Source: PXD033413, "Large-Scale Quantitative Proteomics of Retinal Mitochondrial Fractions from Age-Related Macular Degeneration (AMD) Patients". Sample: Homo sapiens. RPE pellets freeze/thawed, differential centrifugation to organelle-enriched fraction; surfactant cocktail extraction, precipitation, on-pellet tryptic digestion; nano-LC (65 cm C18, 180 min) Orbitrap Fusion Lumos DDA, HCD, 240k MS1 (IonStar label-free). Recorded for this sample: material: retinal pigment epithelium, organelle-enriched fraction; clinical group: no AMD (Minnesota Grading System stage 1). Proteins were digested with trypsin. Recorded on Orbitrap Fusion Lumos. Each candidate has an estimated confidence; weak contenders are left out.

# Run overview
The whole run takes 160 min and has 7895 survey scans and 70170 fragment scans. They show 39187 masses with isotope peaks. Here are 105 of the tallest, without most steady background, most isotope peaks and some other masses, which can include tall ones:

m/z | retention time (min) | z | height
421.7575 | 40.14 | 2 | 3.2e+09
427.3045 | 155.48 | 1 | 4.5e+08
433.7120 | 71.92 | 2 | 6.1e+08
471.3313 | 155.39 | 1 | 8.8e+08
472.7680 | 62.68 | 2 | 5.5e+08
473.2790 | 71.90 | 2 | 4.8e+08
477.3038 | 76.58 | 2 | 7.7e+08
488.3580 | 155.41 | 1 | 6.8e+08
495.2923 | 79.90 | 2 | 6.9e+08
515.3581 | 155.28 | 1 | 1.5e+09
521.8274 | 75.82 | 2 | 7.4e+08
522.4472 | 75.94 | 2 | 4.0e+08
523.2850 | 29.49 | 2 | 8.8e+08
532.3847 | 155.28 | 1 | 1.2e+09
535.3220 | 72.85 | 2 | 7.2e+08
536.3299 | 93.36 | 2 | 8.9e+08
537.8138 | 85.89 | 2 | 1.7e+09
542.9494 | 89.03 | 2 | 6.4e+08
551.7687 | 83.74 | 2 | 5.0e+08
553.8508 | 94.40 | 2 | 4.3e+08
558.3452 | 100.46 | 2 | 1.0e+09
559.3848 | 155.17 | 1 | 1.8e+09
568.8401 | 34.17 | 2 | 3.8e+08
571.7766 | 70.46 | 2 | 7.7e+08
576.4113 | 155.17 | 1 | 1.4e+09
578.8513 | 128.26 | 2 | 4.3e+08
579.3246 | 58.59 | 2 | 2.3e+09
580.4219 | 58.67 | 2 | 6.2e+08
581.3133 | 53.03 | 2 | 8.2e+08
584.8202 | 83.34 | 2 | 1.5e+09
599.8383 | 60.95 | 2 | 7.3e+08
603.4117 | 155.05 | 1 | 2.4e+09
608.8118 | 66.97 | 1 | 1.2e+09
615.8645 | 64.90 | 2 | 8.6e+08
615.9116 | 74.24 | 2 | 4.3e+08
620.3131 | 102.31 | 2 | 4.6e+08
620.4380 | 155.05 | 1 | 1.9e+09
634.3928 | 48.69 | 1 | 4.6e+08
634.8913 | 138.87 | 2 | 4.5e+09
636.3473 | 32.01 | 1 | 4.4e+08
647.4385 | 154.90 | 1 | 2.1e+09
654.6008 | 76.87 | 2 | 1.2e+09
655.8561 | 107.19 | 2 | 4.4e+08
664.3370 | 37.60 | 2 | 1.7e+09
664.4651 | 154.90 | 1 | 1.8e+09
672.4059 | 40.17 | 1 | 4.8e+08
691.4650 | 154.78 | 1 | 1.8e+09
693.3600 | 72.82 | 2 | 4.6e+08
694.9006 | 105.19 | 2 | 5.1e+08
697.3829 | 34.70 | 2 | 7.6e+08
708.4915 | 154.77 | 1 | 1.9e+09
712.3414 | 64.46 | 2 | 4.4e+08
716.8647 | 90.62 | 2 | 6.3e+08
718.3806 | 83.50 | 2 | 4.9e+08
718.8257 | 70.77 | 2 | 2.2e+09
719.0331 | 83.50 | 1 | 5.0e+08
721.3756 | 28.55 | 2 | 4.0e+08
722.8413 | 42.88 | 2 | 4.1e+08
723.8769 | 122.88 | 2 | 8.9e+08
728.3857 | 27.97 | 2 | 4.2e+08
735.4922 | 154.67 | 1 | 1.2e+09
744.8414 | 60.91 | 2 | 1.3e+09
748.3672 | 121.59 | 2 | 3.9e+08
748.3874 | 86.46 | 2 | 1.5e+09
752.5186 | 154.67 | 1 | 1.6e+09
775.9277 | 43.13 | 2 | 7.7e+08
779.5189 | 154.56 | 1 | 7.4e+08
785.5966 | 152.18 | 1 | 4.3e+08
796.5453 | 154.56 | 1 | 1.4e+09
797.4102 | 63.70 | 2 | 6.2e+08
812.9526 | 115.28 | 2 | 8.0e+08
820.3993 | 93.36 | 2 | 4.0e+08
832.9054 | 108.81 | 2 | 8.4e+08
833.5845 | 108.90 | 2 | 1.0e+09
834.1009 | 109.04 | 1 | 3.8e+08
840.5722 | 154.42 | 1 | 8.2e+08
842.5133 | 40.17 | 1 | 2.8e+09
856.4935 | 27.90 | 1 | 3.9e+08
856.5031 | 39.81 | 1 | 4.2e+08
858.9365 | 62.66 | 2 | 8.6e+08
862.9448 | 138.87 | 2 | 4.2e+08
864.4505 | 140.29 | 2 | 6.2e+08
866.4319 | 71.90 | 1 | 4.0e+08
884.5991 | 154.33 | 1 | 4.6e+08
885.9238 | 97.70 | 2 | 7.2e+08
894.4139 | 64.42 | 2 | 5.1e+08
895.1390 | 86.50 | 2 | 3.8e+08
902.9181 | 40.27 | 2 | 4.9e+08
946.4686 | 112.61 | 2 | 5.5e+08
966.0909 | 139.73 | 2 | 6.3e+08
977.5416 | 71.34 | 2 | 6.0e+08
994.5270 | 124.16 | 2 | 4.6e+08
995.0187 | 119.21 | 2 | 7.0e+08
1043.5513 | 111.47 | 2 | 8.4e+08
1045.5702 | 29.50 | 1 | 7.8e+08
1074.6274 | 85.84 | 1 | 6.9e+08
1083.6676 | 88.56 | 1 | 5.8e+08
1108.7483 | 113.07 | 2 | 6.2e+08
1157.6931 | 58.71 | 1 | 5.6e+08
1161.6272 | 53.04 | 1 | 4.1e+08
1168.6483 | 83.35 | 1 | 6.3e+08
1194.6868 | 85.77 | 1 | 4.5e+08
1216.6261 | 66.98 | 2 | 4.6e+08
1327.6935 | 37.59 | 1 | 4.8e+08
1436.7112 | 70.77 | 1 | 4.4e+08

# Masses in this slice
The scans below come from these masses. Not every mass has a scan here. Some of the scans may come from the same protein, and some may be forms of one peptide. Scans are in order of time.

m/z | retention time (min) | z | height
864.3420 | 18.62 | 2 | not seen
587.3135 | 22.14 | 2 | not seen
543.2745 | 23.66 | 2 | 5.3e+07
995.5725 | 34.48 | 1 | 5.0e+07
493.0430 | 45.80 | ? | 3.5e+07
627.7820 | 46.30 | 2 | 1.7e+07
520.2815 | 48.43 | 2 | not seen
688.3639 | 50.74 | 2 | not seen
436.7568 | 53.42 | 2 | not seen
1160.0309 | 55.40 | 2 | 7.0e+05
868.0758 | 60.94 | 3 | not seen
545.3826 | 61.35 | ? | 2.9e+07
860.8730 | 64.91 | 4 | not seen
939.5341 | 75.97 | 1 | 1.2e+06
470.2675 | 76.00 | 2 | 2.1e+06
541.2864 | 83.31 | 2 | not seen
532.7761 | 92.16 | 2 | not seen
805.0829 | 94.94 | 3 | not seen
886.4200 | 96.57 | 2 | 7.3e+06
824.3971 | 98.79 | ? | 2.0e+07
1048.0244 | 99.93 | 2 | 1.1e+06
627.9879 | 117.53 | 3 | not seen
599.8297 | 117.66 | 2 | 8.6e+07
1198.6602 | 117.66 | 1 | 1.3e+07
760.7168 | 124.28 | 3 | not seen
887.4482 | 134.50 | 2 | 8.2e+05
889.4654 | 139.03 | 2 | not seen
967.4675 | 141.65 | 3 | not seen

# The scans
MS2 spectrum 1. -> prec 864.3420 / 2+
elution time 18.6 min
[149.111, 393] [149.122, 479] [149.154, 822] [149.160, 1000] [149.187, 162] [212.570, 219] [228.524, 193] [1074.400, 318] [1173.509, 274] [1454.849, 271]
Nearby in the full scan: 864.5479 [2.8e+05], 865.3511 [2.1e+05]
Fragment matches:
y_10: 1074.400
y_11 +V: 1173.509
Peptide: EAC(+57.02)GHVSGHC(+57.02)C(+57.02)PGGSR
Estimated probability: 0.60

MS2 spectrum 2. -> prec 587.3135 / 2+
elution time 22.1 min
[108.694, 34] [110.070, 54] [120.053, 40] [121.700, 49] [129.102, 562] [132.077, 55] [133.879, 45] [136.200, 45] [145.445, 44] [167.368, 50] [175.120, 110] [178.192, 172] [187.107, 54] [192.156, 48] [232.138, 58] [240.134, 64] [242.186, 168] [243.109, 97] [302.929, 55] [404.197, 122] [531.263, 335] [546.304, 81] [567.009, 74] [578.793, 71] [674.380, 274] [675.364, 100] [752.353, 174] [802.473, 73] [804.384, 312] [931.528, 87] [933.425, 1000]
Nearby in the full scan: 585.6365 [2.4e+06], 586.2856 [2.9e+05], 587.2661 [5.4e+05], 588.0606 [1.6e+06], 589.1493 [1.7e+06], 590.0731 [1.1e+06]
Fragment matches:
y_1 +R: 175.120
y_4 +NKE: 546.304
y_6 +EE: 804.384
b_2 +KL: 242.186
parent-NH3²⁺: 578.793
Peptide: KLQEENKER
Estimated probability: 0.90

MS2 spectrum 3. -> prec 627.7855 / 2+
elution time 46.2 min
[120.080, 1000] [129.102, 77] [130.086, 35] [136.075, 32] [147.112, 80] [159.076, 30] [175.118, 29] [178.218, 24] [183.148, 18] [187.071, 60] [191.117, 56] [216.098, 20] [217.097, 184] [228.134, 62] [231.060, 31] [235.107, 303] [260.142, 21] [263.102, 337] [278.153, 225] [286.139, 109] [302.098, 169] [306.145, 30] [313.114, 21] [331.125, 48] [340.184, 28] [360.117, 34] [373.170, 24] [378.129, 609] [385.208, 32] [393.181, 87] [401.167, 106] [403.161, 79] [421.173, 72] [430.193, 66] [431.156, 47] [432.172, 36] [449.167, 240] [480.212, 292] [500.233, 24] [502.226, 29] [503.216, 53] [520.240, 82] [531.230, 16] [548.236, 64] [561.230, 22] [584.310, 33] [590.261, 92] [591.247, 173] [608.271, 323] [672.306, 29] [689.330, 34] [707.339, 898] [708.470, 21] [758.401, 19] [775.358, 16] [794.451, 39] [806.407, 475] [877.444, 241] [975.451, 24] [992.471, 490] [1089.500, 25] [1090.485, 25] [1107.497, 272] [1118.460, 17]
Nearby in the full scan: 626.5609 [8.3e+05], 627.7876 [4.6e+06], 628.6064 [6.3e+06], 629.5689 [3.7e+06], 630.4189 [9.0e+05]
Fragment matches:
y_1 +K: 147.112
y_2 +M: 278.153
y_3 +D: 393.181
y_4 +S: 480.212
y_5 +Q: 608.271
y_6 +V: 707.339
y_7 +V: 806.407
y_8 +A: 877.444
y_9 +D: 992.471
y_10 +D: 1107.497
b_2 +FD: 263.102
b_3 +D: 378.129
b_4 +A: 449.167
b_5 +V: 548.236
b_7 +VQ: 775.358
y_1-H2O: 129.102
y_1-NH3: 130.086
y_2-H2O: 260.142
y_5-H2O: 590.261
y_5-NH3: 591.247
y_6-H2O: 689.330
y_9-NH3: 975.451
b_3-H2O: 360.117
b_4-H2O: 431.156
a_2: 235.107
a_4: 421.173
a_5: 520.240
internal DA-CO: 159.076
internal DA: 187.071
internal QS: 216.098
internal VQ: 228.134
internal DD: 231.060
internal DAV: 286.139
internal DDA: 302.098
internal QSD-H2O: 313.114
internal QSD: 331.125
internal DAVV: 385.208
internal DDAV: 401.167
internal VQSD: 430.193
Imm-F: 120.080
Peptide: FDDAVVQSDMK
Estimated probability: 0.99

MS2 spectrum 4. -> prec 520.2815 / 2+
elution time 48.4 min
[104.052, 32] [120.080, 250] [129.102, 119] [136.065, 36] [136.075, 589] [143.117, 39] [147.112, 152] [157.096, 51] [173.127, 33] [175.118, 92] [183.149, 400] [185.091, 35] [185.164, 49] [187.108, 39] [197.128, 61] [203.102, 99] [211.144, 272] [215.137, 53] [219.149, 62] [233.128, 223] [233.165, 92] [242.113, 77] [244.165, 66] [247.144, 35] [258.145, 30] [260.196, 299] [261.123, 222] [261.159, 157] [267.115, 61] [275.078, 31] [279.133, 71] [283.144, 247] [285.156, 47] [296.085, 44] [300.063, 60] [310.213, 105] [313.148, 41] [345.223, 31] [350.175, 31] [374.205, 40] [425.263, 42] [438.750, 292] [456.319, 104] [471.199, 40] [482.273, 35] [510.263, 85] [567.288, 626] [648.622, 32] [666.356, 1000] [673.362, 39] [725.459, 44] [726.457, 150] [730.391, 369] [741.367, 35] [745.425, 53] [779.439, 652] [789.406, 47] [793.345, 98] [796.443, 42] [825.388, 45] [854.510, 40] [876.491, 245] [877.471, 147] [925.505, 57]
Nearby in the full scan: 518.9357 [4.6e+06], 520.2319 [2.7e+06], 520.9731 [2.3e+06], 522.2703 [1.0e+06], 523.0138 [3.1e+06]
Fragment matches:
y_1 +R: 175.118
y_4 +YTA: 510.263
y_5 +G: 567.288
y_6 +V: 666.356
y_7 +I: 779.439
y_8 +P: 876.491
y_8²⁺: 438.750
b_2 +YP: 261.123
b_3 +I: 374.205
a_2: 233.128
internal VG-CO: 129.102
internal VG: 157.096
internal PI-CO: 183.149
internal PI: 211.144
internal PIV: 310.213
Imm-Y: 136.075
Peptide: YPIVGYTAR
Estimated probability: 0.99

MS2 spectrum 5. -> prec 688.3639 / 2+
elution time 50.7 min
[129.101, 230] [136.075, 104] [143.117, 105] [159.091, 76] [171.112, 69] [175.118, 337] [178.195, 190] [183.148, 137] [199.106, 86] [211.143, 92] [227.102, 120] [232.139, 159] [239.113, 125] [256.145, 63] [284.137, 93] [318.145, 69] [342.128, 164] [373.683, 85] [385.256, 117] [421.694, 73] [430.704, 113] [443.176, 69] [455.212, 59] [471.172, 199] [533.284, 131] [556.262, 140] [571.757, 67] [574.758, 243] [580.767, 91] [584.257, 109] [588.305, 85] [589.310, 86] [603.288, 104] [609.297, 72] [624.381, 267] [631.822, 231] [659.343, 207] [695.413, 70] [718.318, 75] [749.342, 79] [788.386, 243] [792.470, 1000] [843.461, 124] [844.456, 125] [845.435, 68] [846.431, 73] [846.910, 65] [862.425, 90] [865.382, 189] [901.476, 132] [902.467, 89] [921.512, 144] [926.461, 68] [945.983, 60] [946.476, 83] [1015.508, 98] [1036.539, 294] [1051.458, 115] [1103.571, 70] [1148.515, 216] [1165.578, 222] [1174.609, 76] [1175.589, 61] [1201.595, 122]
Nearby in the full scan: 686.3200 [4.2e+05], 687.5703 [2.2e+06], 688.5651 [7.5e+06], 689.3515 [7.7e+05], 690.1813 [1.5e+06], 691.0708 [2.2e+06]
Fragment matches:
y_1 +R: 175.118
y_3 +PL: 385.256
y_6 +PAA: 624.381
y_7 +A: 695.413
y_8 +P: 792.470
y_9 +E: 921.512
y_10 +D: 1036.539
y_11 +E: 1165.578
y_12²⁺ +P: 631.822
b_2 +LP: 211.143
b_4 +ED: 455.212
b_5 +E: 584.257
b_12: 1201.595
a_2: 183.148
a_5: 556.262
internal PED: 342.128
internal PEDE: 471.172
Peptide: LPEDEPAPAAPLR
Estimated probability: 0.99
Likely interfering peptide: HTLEQHNWNIEAAVQDR (3+), giving b_2 239.113, y_5 588.305, b_5 609.297, y_6 659.343, y_7 788.386, y_8 901.476, y_9 1015.508

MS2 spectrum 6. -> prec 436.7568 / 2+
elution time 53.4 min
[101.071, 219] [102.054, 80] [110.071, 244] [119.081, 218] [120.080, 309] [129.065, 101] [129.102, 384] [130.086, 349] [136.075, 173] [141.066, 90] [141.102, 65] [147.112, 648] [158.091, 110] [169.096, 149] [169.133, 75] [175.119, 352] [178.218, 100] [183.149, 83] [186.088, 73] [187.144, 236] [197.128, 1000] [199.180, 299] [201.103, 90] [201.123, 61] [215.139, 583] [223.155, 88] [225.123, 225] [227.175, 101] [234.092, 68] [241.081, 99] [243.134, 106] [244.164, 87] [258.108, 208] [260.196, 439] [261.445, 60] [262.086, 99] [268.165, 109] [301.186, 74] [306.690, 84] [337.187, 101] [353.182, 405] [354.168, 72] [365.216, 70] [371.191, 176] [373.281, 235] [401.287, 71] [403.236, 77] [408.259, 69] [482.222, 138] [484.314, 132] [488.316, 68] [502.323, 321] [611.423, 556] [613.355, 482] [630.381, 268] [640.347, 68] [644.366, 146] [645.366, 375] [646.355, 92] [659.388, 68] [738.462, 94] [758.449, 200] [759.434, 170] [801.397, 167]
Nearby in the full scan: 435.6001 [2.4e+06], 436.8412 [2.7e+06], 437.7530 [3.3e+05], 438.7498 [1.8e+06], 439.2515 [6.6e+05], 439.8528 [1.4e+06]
Fragment matches:
y_1 +K: 147.112
y_2 +L: 260.196
y_3 +L: 373.281
y_4 +E: 502.323
y_5 +Q: 630.381
b_2 +EL: 243.134
b_3 +Q: 371.191
y_1-H2O: 129.102
y_1-NH3: 130.086
y_4-H2O: 484.314
y_5-NH3: 613.355
y_5-H2O²⁺: 306.690
b_2-H2O: 225.123
b_3-H2O: 353.182
b_3-NH3: 354.168
b_4-H2O: 482.222
a_1: 102.054
a_2: 215.139
Imm-Q: 101.071
Peptide: ELQELLK
Estimated probability: 0.85

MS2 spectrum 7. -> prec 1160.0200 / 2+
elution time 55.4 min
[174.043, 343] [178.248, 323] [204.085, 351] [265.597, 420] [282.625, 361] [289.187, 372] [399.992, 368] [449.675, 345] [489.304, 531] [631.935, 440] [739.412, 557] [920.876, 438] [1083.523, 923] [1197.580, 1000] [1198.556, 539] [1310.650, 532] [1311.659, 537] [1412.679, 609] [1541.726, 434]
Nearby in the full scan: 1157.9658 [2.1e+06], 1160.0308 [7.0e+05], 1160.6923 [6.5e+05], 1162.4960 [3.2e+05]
Fragment matches:
y_3 +AAK: 289.187
y_5 +SL: 489.304
y_7 +YS: 739.412
y_11: 1083.523
y_12 +N: 1197.580
y_13 +L: 1310.650
y_13+i: 1311.659
Peptide: SYNDGNQETLNGDATYSSLAAK
Estimated probability: 0.90

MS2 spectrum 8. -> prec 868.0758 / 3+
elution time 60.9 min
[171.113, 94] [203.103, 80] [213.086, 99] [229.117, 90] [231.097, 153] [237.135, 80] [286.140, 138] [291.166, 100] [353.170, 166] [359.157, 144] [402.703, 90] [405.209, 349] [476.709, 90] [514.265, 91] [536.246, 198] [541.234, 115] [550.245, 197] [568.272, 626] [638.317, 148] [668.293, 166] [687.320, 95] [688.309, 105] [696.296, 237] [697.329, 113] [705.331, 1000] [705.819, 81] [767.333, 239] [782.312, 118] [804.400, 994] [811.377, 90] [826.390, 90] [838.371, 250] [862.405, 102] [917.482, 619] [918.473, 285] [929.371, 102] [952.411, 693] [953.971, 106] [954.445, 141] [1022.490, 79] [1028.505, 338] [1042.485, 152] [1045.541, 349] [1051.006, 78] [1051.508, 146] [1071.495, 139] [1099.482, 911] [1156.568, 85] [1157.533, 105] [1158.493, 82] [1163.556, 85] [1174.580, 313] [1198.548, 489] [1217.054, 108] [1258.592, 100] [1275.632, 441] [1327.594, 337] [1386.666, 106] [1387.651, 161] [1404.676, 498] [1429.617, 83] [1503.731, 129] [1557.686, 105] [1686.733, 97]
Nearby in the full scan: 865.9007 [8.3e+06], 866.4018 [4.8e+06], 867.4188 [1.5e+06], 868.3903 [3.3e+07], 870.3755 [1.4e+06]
Fragment matches:
y_3 +GSK: 291.166
y_4 +N: 405.209
y_5 +Y: 568.272
y_6 +H: 705.331
y_6²⁺: 353.170
y_7 +V: 804.400
y_7²⁺: 402.703
y_8 +I: 917.482
y_9 +Q: 1045.541
y_10 +E: 1174.580
y_11 +T: 1275.632
y_11²⁺: 638.317
y_12 +E: 1404.676
y_13 +V: 1503.731
y_17²⁺: 953.971
y_18²⁺ +H: 1022.490
y_19²⁺ +G: 1051.006
y_22³⁺ +DSE: 811.377
b_2 +GI: 171.113
b_3 +D: 286.140
b_7: 696.296
b_8 +A: 767.333
b_9 +A: 838.371
b_10 +N: 952.411
b_10²⁺: 476.709
b_11 +F: 1099.482
b_11²⁺: 550.245
b_12 +V: 1198.548
b_13 +E: 1327.594
b_15 +TE: 1557.686
y_6-H2O: 687.320
y_6-NH3: 688.309
y_9-H2O²⁺: 514.265
y_10-H2O: 1156.568
y_12-H2O: 1386.666
y_12-NH3: 1387.651
y_19-NH3²⁺: 1042.485
b_14-H2O²⁺: 705.819
parent-NH3³⁺: 862.405
internal ET-CO: 203.103
internal ET-H2O: 213.086
internal ID: 229.117
internal ET: 231.097
internal VH: 237.135
internal TEQ: 359.157
y_19²⁺+i: 1051.508
Peptide: GIDSEGHAANFVETEQIVHYNGSK
Estimated probability: 0.99

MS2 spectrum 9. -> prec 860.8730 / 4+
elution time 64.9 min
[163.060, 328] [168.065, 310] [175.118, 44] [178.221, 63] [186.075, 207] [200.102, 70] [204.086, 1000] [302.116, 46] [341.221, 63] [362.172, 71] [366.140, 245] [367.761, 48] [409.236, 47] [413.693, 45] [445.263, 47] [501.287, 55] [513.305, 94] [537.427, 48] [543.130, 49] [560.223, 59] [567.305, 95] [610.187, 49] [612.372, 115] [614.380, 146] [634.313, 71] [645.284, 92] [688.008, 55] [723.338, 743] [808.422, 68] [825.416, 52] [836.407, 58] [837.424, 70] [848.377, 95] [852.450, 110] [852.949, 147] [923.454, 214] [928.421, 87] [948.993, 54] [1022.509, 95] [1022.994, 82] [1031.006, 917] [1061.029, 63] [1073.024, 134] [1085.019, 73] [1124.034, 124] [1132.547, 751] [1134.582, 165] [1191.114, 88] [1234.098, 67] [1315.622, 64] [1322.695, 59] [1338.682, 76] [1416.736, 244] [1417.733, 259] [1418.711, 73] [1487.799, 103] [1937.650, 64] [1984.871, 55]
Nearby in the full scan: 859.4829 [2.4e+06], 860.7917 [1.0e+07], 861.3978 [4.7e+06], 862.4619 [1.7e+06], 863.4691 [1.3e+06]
Fragment matches:
y_1 +R: 175.118
y_3 +PH: 409.236
y_6 +PGC(+57.02): 723.338
y_6²⁺: 362.172
y_7 +L: 836.407
y_8 +S: 923.454
y_10²⁺ +PL: 567.305
y_12 +PW: 1416.736
y_14²⁺ +KA: 808.422
b_6: 645.284
b_8 +PW: 928.421
b_12: 1338.682
b_13-H2O: 1417.733
b_13-NH3: 1418.711
ox HexNAc-2H2O: 168.065
ox HexNAc-H2O: 186.075
ox HexNAc: 204.086
ox HexHexNAc: 366.140
Y0²⁺: 1031.006
Y1²⁺: 1132.547
Y2²⁺: 1234.098
Peptide: N(+1378.48)ESDKAPWPLSLPGC(+57.02)PHR isolated at M+1
Estimated probability: 0.90

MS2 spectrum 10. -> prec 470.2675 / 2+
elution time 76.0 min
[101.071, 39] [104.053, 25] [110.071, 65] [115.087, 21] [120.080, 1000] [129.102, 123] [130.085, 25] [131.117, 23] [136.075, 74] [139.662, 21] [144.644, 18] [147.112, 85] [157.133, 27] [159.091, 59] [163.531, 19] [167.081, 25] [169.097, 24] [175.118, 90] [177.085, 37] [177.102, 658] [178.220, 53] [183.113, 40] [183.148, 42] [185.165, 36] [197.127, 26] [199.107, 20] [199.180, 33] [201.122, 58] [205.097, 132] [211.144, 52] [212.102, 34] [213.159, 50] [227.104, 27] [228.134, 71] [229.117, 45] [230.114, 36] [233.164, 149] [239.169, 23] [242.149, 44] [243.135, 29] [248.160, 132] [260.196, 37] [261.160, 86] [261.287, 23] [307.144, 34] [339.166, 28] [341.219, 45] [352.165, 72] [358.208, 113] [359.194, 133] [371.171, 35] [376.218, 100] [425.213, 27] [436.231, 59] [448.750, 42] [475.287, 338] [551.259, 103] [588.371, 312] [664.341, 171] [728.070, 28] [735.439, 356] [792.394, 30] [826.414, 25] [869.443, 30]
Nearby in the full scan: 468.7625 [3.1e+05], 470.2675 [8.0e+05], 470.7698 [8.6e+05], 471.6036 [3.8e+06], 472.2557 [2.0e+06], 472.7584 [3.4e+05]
Fragment matches:
y_1 +K: 147.112
y_2 +T: 248.160
y_3 +Q: 376.218
y_4 +V: 475.287
y_5 +L: 588.371
y_6 +F: 735.439
b_2 +GF: 205.097
b_3 +F: 352.165
y_1-H2O: 129.102
y_1-NH3: 130.085
y_3-H2O: 358.208
y_3-NH3: 359.194
a_2: 177.102
internal LV-CO: 185.165
internal QT-H2O: 212.102
internal LV: 213.159
internal VQ: 228.134
internal QT: 230.114
internal FL-CO: 233.164
internal FL: 261.160
internal LVQ: 341.219
Imm-Q: 101.071
Imm-F: 120.080
Peptide: GFFLVQTK
Estimated probability: 0.99

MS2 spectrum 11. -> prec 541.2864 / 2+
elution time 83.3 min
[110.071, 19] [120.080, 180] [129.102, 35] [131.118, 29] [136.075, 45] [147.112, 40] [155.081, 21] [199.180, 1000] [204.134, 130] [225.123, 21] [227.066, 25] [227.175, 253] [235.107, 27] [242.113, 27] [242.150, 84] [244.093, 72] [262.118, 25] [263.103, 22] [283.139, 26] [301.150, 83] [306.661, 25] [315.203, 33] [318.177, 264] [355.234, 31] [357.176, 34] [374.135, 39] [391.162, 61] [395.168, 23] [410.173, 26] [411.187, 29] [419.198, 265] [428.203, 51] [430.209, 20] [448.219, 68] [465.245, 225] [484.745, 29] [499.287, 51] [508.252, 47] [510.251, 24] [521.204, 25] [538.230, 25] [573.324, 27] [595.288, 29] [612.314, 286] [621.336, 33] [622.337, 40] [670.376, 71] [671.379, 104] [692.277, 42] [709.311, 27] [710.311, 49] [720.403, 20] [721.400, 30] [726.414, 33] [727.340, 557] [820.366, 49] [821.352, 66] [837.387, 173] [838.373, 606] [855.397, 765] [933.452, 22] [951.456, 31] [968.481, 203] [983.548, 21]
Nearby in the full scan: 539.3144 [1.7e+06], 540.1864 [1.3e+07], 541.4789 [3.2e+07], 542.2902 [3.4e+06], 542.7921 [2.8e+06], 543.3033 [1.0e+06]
Fragment matches:
y_1 +K: 147.112
y_2 +G: 204.134
y_3 +N: 318.177
y_4 +F: 465.245
y_5 +F: 612.314
y_5²⁺: 306.661
y_6 +D: 727.340
y_7 +Q: 855.397
y_7²⁺: 428.203
y_8 +L: 968.481
y_8²⁺: 484.745
b_2 +LL: 227.175
b_3 +Q: 355.234
y_1-H2O: 129.102
y_3-NH3: 301.150
y_4-NH3: 448.219
y_5-NH3: 595.288
y_6-NH3: 710.311
y_7-H2O: 837.387
y_7-NH3: 838.373
y_7-H2O²⁺: 419.198
y_8-NH3: 951.456
a_2: 199.180
internal DF-CO: 235.107
internal LQ: 242.150
internal QD: 244.093
internal FN: 262.118
internal DF: 263.103
internal LQD: 357.176
internal QDF: 391.162
internal DFF: 410.173
internal QDFF: 538.230
Imm-F: 120.080
Peptide: LLQDFFNGK
Estimated probability: 0.99

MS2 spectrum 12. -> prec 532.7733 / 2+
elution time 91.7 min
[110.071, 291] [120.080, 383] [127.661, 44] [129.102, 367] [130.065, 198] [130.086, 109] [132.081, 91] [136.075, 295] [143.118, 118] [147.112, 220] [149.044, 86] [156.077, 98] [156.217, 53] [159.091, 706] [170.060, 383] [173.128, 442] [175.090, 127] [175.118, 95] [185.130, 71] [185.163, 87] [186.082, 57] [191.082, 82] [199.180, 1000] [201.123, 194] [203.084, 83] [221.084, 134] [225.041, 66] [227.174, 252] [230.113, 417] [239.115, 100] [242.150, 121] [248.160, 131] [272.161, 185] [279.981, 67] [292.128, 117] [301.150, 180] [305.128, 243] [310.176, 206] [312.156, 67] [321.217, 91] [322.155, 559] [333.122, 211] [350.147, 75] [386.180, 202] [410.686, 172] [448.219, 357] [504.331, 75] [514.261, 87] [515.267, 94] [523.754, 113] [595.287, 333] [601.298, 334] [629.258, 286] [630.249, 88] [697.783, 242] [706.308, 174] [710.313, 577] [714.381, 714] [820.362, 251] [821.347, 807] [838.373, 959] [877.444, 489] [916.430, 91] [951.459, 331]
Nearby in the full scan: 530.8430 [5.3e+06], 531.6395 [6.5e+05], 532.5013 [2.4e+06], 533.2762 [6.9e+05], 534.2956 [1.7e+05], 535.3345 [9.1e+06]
Compared with scan 11, this peptide measures about 17.03 Da lighter. Recurring here: that scan's b_2 and y_1. Shifted by that mass: scan 11's y_3 to 301.150, y_4 to 448.219, y_5 to 595.287, y_6 to 710.313, y_7 to 838.373.
Fragment matches:
y_1 +K: 147.112
y_3 +N(-17.03)G: 301.150
y_4 +F: 448.219
y_5 +F: 595.287
y_6 +D: 710.313
y_7 +Q: 838.373
y_8 +L: 951.459
b_2 +LL: 227.174
y_1-H2O: 129.102
y_1-NH3: 130.086
y_7-H2O: 820.362
y_7-NH3: 821.347
y_7-H2O²⁺: 410.686
a_2: 199.180
Imm-F: 120.080
Peptide: LLQDFFN(-17.03)GK
Estimated probability: 0.70

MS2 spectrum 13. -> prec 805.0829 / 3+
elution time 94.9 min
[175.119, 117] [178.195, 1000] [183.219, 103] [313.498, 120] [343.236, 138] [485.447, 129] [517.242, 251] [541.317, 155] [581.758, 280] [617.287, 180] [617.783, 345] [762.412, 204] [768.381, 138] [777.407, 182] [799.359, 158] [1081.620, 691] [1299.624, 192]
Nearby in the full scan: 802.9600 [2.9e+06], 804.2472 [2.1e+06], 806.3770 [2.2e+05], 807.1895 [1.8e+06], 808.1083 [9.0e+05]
Fragment matches:
y_3 +PVK: 343.236
y_10: 1081.620
y_10²⁺: 541.317
b_8²⁺: 517.242
b_9²⁺ +E: 581.758
b_10²⁺ +A: 617.287
Peptide: KDNDFIYHEAVPALDTLQPVK
Estimated probability: 0.90

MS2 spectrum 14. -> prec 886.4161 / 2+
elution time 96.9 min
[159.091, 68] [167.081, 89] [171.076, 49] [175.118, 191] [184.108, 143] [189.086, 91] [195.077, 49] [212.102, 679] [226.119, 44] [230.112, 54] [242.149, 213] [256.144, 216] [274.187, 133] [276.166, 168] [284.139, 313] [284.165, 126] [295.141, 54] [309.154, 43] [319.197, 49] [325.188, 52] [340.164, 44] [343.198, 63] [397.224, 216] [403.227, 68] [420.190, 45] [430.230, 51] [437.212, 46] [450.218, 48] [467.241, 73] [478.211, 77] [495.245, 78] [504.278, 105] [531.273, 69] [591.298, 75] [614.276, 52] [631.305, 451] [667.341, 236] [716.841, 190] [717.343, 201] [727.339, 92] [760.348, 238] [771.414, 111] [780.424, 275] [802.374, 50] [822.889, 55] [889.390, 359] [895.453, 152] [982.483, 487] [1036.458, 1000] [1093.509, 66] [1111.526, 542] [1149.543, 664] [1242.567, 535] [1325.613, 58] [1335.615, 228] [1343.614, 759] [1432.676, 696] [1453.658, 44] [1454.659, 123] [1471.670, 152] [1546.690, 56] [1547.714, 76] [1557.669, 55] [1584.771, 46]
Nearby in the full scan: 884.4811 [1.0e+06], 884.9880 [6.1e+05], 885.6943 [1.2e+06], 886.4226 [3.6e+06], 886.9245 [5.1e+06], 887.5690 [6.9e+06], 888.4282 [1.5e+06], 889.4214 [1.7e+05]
Fragment matches:
y_1 +R: 175.118
y_2 +T: 276.166
y_5 +PEE: 631.305
y_6 +E: 760.348
y_7 +E: 889.390
y_8 +F: 1036.458
y_9 +L: 1149.543
y_10 +W: 1335.615
y_11 +P: 1432.676
y_11²⁺: 716.841
b_3 +GAP: 226.119
b_4 +N: 340.164
b_5 +P: 437.212
y_5-NH3: 614.276
b_5-NH3: 420.190
internal PNP: 309.154
internal PWL: 397.224
internal PWLFEE: 802.374
Imm-W: 159.091
y_11²⁺+i: 717.343
Peptide: GAPNPWLFEEPEETR
Estimated probability: 0.99
Likely interfering peptide: STLQTMESDIYTEVR (2+), giving b_2 189.086, y_2 274.187, y_3 403.227, b_4 430.230, y_4 504.278, y_5 667.341, y_6 780.424, y_7 895.453, y_8 982.483, y_9 1111.526, y_10 1242.567, y_11 1343.614, y_12 1471.670

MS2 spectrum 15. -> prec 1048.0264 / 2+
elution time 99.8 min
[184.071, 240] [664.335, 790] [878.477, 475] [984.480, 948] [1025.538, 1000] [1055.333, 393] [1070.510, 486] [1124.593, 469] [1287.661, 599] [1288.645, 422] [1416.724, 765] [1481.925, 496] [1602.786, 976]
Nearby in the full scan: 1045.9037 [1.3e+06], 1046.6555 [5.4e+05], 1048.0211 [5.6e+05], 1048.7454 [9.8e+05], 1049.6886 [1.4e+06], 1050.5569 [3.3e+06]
Fragment matches:
y_6: 664.335
y_8 +TL: 878.477
y_9 +F: 1025.538
y_10 +V: 1124.593
y_11 +Y: 1287.661
y_12 +E: 1416.724
y_14 +GE: 1602.786
b_9: 1070.510
Peptide: LLEHGEEYVFTLPSAYAR
Estimated probability: 0.90

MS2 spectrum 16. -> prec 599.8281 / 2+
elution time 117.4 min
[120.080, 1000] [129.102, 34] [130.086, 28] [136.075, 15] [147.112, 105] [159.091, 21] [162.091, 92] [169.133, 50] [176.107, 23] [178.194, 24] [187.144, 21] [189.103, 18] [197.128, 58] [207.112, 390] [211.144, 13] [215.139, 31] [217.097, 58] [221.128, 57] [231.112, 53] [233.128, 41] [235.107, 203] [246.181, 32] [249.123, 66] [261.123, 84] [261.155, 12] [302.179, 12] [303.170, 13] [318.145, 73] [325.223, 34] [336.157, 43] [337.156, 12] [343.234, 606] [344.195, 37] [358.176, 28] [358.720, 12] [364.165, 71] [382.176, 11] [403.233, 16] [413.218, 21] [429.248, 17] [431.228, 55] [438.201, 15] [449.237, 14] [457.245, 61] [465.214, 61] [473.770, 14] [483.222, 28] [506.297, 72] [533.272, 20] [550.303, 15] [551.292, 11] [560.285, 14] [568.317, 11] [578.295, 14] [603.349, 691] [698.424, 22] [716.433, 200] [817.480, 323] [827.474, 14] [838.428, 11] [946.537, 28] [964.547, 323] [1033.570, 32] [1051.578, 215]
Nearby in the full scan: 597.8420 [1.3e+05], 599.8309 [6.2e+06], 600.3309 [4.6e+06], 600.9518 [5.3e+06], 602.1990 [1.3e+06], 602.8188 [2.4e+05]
Fragment matches:
y_1 +K: 147.112
y_2 +V: 246.181
y_3 +P: 343.234
y_4 +Y: 506.297
y_5 +P: 603.349
y_5²⁺: 302.179
y_6 +L: 716.433
y_6²⁺: 358.720
y_7 +T: 817.480
y_8 +F: 964.547
y_9 +S: 1051.578
b_2 +FS: 235.107
b_3 +F: 382.176
b_4 +T: 483.222
y_1-H2O: 129.102
y_1-NH3: 130.086
y_3-H2O: 325.223
y_8-H2O: 946.537
y_8-H2O²⁺: 473.770
y_9-H2O: 1033.570
b_2-H2O: 217.097
b_3-H2O: 364.165
b_4-H2O: 465.214
b_5-H2O: 578.295
a_2: 207.112
internal PV-CO: 169.133
internal TL-CO: 187.144
internal PV: 197.128
internal LP: 211.144
internal TL: 215.139
internal FT-CO: 221.128
internal FT-H2O: 231.112
internal PY-CO: 233.128
internal FT: 249.123
internal PY: 261.123
internal SFT-H2O: 318.145
internal SFT: 336.157
internal PYP: 358.176
internal SFTL: 449.237
internal PYPV: 457.245
Imm-F: 120.080
Imm-Y: 136.075
Peptide: FSFTLPYPVK
Estimated probability: 0.99

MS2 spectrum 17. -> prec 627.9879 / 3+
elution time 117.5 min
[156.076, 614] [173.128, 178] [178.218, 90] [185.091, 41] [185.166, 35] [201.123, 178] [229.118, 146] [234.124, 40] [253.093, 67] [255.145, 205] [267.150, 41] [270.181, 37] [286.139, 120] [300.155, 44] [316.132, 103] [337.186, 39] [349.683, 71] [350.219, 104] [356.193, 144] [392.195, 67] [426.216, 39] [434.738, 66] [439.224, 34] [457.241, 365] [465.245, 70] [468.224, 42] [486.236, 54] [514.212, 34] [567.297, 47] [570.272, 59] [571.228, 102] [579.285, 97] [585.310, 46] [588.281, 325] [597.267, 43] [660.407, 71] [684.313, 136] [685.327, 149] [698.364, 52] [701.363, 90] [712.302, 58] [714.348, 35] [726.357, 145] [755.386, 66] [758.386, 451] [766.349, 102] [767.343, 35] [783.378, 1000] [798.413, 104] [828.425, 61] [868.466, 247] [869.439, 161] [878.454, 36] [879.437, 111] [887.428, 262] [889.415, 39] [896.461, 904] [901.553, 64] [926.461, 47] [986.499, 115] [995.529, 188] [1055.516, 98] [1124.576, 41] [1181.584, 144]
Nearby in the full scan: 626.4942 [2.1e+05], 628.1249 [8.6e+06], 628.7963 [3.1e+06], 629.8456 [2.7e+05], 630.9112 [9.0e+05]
Fragment matches:
y_1 +H: 156.076
y_2 +V: 255.145
y_3 +T: 356.193
y_4 +T: 457.241
y_5 +M: 588.281
y_6 +L: 701.363
y_7 +G: 758.386
y_8 +E: 887.428
y_9 +V: 986.499
b_3 +VIH: 350.219
b_4 +D: 465.245
b_5 +N: 579.285
b_6 +F: 726.357
b_7 +G: 783.378
b_7²⁺: 392.195
b_8 +I: 896.461
b_9 +V: 995.529
b_10 +E: 1124.576
b_11 +G: 1181.584
y_4-H2O: 439.224
y_5-H2O: 570.272
b_7-NH3: 766.349
b_8-H2O: 878.454
b_8-NH3: 879.437
a_2: 185.166
a_6: 698.364
a_7: 755.386
a_8: 868.466
internal TV-CO: 173.128
internal TV: 201.123
internal VE: 229.118
internal HD: 253.093
internal GIV: 270.181
internal VEG: 286.139
internal EGL: 300.155
Peptide: VIHDNFGIVEGLMTTVH
Estimated probability: 0.99

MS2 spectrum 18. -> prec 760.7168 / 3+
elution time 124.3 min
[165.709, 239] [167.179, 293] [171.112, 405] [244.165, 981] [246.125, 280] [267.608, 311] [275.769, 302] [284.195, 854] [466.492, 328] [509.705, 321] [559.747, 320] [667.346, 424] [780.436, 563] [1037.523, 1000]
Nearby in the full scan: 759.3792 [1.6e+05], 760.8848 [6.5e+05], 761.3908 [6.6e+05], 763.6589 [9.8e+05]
Fragment matches:
y_2 +PK: 244.165
y_5 +FFE: 667.346
y_6 +I: 780.436
y_8 +PC(+57.02): 1037.523
b_2 +GL: 171.112
b_3 +L: 284.195
Peptide: GLLLSC(+57.02)IEDKNPC(+57.02)IFFEPK
Estimated probability: 0.90

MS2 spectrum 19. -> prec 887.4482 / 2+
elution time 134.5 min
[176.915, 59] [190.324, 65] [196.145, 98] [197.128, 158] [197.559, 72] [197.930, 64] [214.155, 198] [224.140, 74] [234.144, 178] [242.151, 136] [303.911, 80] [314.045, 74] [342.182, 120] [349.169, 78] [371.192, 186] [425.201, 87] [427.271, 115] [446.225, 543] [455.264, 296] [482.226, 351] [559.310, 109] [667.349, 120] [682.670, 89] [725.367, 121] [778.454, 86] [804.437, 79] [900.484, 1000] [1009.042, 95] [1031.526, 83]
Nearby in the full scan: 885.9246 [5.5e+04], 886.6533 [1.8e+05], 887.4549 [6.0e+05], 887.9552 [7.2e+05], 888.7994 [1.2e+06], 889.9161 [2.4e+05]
Fragment matches:
y_2 +SK: 234.144
y_3 +D: 349.169
y_4 +P: 446.225
y_5 +I: 559.310
y_8 +PPF: 900.484
y_9 +M: 1031.526
b_2 +QL: 242.151
b_3 +E: 371.192
b_2-H2O: 224.140
b_4-NH3: 425.201
b_5-NH3: 482.226
b_7-H2O: 725.367
a_2: 214.155
internal LMP: 342.182
internal PPFI: 455.264
internal PPFIPD: 667.349
Peptide: QLEAGMLMPPFIPDSK
Estimated probability: 0.99

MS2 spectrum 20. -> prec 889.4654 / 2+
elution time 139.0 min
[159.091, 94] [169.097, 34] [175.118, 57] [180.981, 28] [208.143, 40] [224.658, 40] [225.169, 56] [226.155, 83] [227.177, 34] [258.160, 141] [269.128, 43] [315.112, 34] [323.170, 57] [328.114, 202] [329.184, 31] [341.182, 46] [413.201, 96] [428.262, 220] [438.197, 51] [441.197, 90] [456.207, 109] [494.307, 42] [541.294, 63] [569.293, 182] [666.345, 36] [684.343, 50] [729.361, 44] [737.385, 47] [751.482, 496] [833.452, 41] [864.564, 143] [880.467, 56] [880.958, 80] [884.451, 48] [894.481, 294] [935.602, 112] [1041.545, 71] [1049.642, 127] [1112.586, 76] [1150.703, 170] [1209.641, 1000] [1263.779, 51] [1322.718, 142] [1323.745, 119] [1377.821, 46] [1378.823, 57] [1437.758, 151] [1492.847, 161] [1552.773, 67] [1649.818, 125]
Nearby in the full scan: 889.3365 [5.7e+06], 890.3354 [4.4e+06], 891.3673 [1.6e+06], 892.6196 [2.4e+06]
Fragment matches:
y_1 +R: 175.118
y_6: 684.343
y_8 +PL: 894.481
y_9 +F: 1041.545
y_10 +A: 1112.586
y_11 +P: 1209.641
y_12 +L: 1322.718
y_13 +D: 1437.758
y_14 +D: 1552.773
y_15 +P: 1649.818
b_2 +KP: 226.155
b_3 +D: 341.182
b_4 +D: 456.207
b_5 +L: 569.293
b_6 +P: 666.345
b_7 +A: 737.385
b_8 +F: 884.451
b_2-H2O: 208.143
b_3-H2O: 323.170
b_4-H2O: 438.197
a_5: 541.294
parent-H2O²⁺: 880.467
parent-NH3²⁺: 880.958
internal PA: 169.097
internal PDD: 328.114
internal PDDL: 441.197
Peptide: KPDDLPAFPLFSAFGR
Estimated probability: 0.99
Likely interfering peptide: WVDGGLTNALPILPVGR (2+), giving y_4 428.262, y_7 751.482, y_8 864.564, y_9 935.602, y_10 1049.642, y_12 1263.779, y_14 1377.821, y_15 1492.847

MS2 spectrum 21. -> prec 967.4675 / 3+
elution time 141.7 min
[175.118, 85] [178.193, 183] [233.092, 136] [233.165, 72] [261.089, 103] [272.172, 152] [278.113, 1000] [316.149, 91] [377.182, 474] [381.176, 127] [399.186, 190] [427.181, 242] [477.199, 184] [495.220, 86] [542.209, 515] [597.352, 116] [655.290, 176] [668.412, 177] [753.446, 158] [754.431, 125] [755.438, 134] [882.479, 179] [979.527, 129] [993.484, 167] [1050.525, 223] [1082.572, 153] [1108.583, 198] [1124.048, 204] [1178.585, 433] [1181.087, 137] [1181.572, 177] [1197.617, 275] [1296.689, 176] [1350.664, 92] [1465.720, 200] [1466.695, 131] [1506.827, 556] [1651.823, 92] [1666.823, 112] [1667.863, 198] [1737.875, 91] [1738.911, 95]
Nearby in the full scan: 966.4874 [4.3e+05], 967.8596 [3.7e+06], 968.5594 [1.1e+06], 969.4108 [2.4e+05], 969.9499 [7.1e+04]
Fragment matches:
y_1 +R: 175.118
y_5: 597.352
y_7 +GV: 753.446
y_8 +E: 882.479
y_11 +DSI: 1197.617
y_12 +V: 1296.689
y_14 +PI: 1506.827
y_16 +AC(+57.02): 1737.875
y_21²⁺: 1181.087
b_2 +YN: 278.113
b_3 +V: 377.182
y_20-NH3²⁺: 1124.048
b_2-NH3: 261.089
internal DSI: 316.149
internal PTYD: 477.199
Peptide: YNVYPTYDFAC(+57.02)PIVDSIEGVTHALR
Estimated probability: 0.90

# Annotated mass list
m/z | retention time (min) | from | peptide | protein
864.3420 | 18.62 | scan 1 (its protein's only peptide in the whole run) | EAC(+57.02)GHVSGHC(+57.02)C(+57.02)PGGSR (uncertain) | PDZD2, if the peptide is right (rests on one peptide)
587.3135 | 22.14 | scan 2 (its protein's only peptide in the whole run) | KLQEENKER | AXDND1 (rests on one peptide)
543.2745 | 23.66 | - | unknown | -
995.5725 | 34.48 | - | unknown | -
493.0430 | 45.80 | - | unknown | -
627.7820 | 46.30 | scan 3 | FDDAVVQSDMK | HSPA8
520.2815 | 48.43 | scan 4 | YPIVGYTAR | NENF
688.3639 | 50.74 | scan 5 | LPEDEPAPAAPLR | GGT7
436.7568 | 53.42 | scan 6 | ELQELLK | -
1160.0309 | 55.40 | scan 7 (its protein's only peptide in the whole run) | SYNDGNQETLNGDATYSSLAAK | SORBS2 (or a close relative) (rests on one peptide)
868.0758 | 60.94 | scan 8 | GIDSEGHAANFVETEQIVHYNGSK | SACM1L
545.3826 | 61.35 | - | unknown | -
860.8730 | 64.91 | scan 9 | N(+1378.48)ESDKAPWPLSLPGC(+57.02)PHR isolated at M+1 | ACP2
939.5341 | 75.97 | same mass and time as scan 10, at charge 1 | GFFLVQTK | RP2
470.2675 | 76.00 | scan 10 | GFFLVQTK | RP2
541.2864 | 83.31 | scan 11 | LLQDFFNGK | HSPA8 (or a close relative)
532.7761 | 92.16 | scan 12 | LLQDFFN(-17.03)GK (uncertain) | HSPA8 (or a close relative), if the peptide is right
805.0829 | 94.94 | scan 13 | KDNDFIYHEAVPALDTLQPVK | PTPN23
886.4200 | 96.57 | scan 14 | GAPNPWLFEEPEETR | STX8
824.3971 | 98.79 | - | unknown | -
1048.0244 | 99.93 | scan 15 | LLEHGEEYVFTLPSAYAR | OSBPL10
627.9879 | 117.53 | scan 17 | VIHDNFGIVEGLMTTVH | GAPDH
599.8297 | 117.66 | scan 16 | FSFTLPYPVK | HACD3
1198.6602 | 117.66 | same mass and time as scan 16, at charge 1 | FSFTLPYPVK | HACD3
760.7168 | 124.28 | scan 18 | GLLLSC(+57.02)IEDKNPC(+57.02)IFFEPK | BCKDHB
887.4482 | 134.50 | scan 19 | QLEAGMLMPPFIPDSK | GRK1
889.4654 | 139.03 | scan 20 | KPDDLPAFPLFSAFGR | SLC44A2
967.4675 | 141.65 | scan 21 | YNVYPTYDFAC(+57.02)PIVDSIEGVTHALR | -

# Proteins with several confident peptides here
- Scans 3 and 11: 2 peptides of Heat shock cognate 71 kDa protein (HSPA8, P11142). These scans cover residues 78-88 and 349-357 of its 646 residues. 1 of the peptides could also come from a close relative. Scan 12 may belong here too.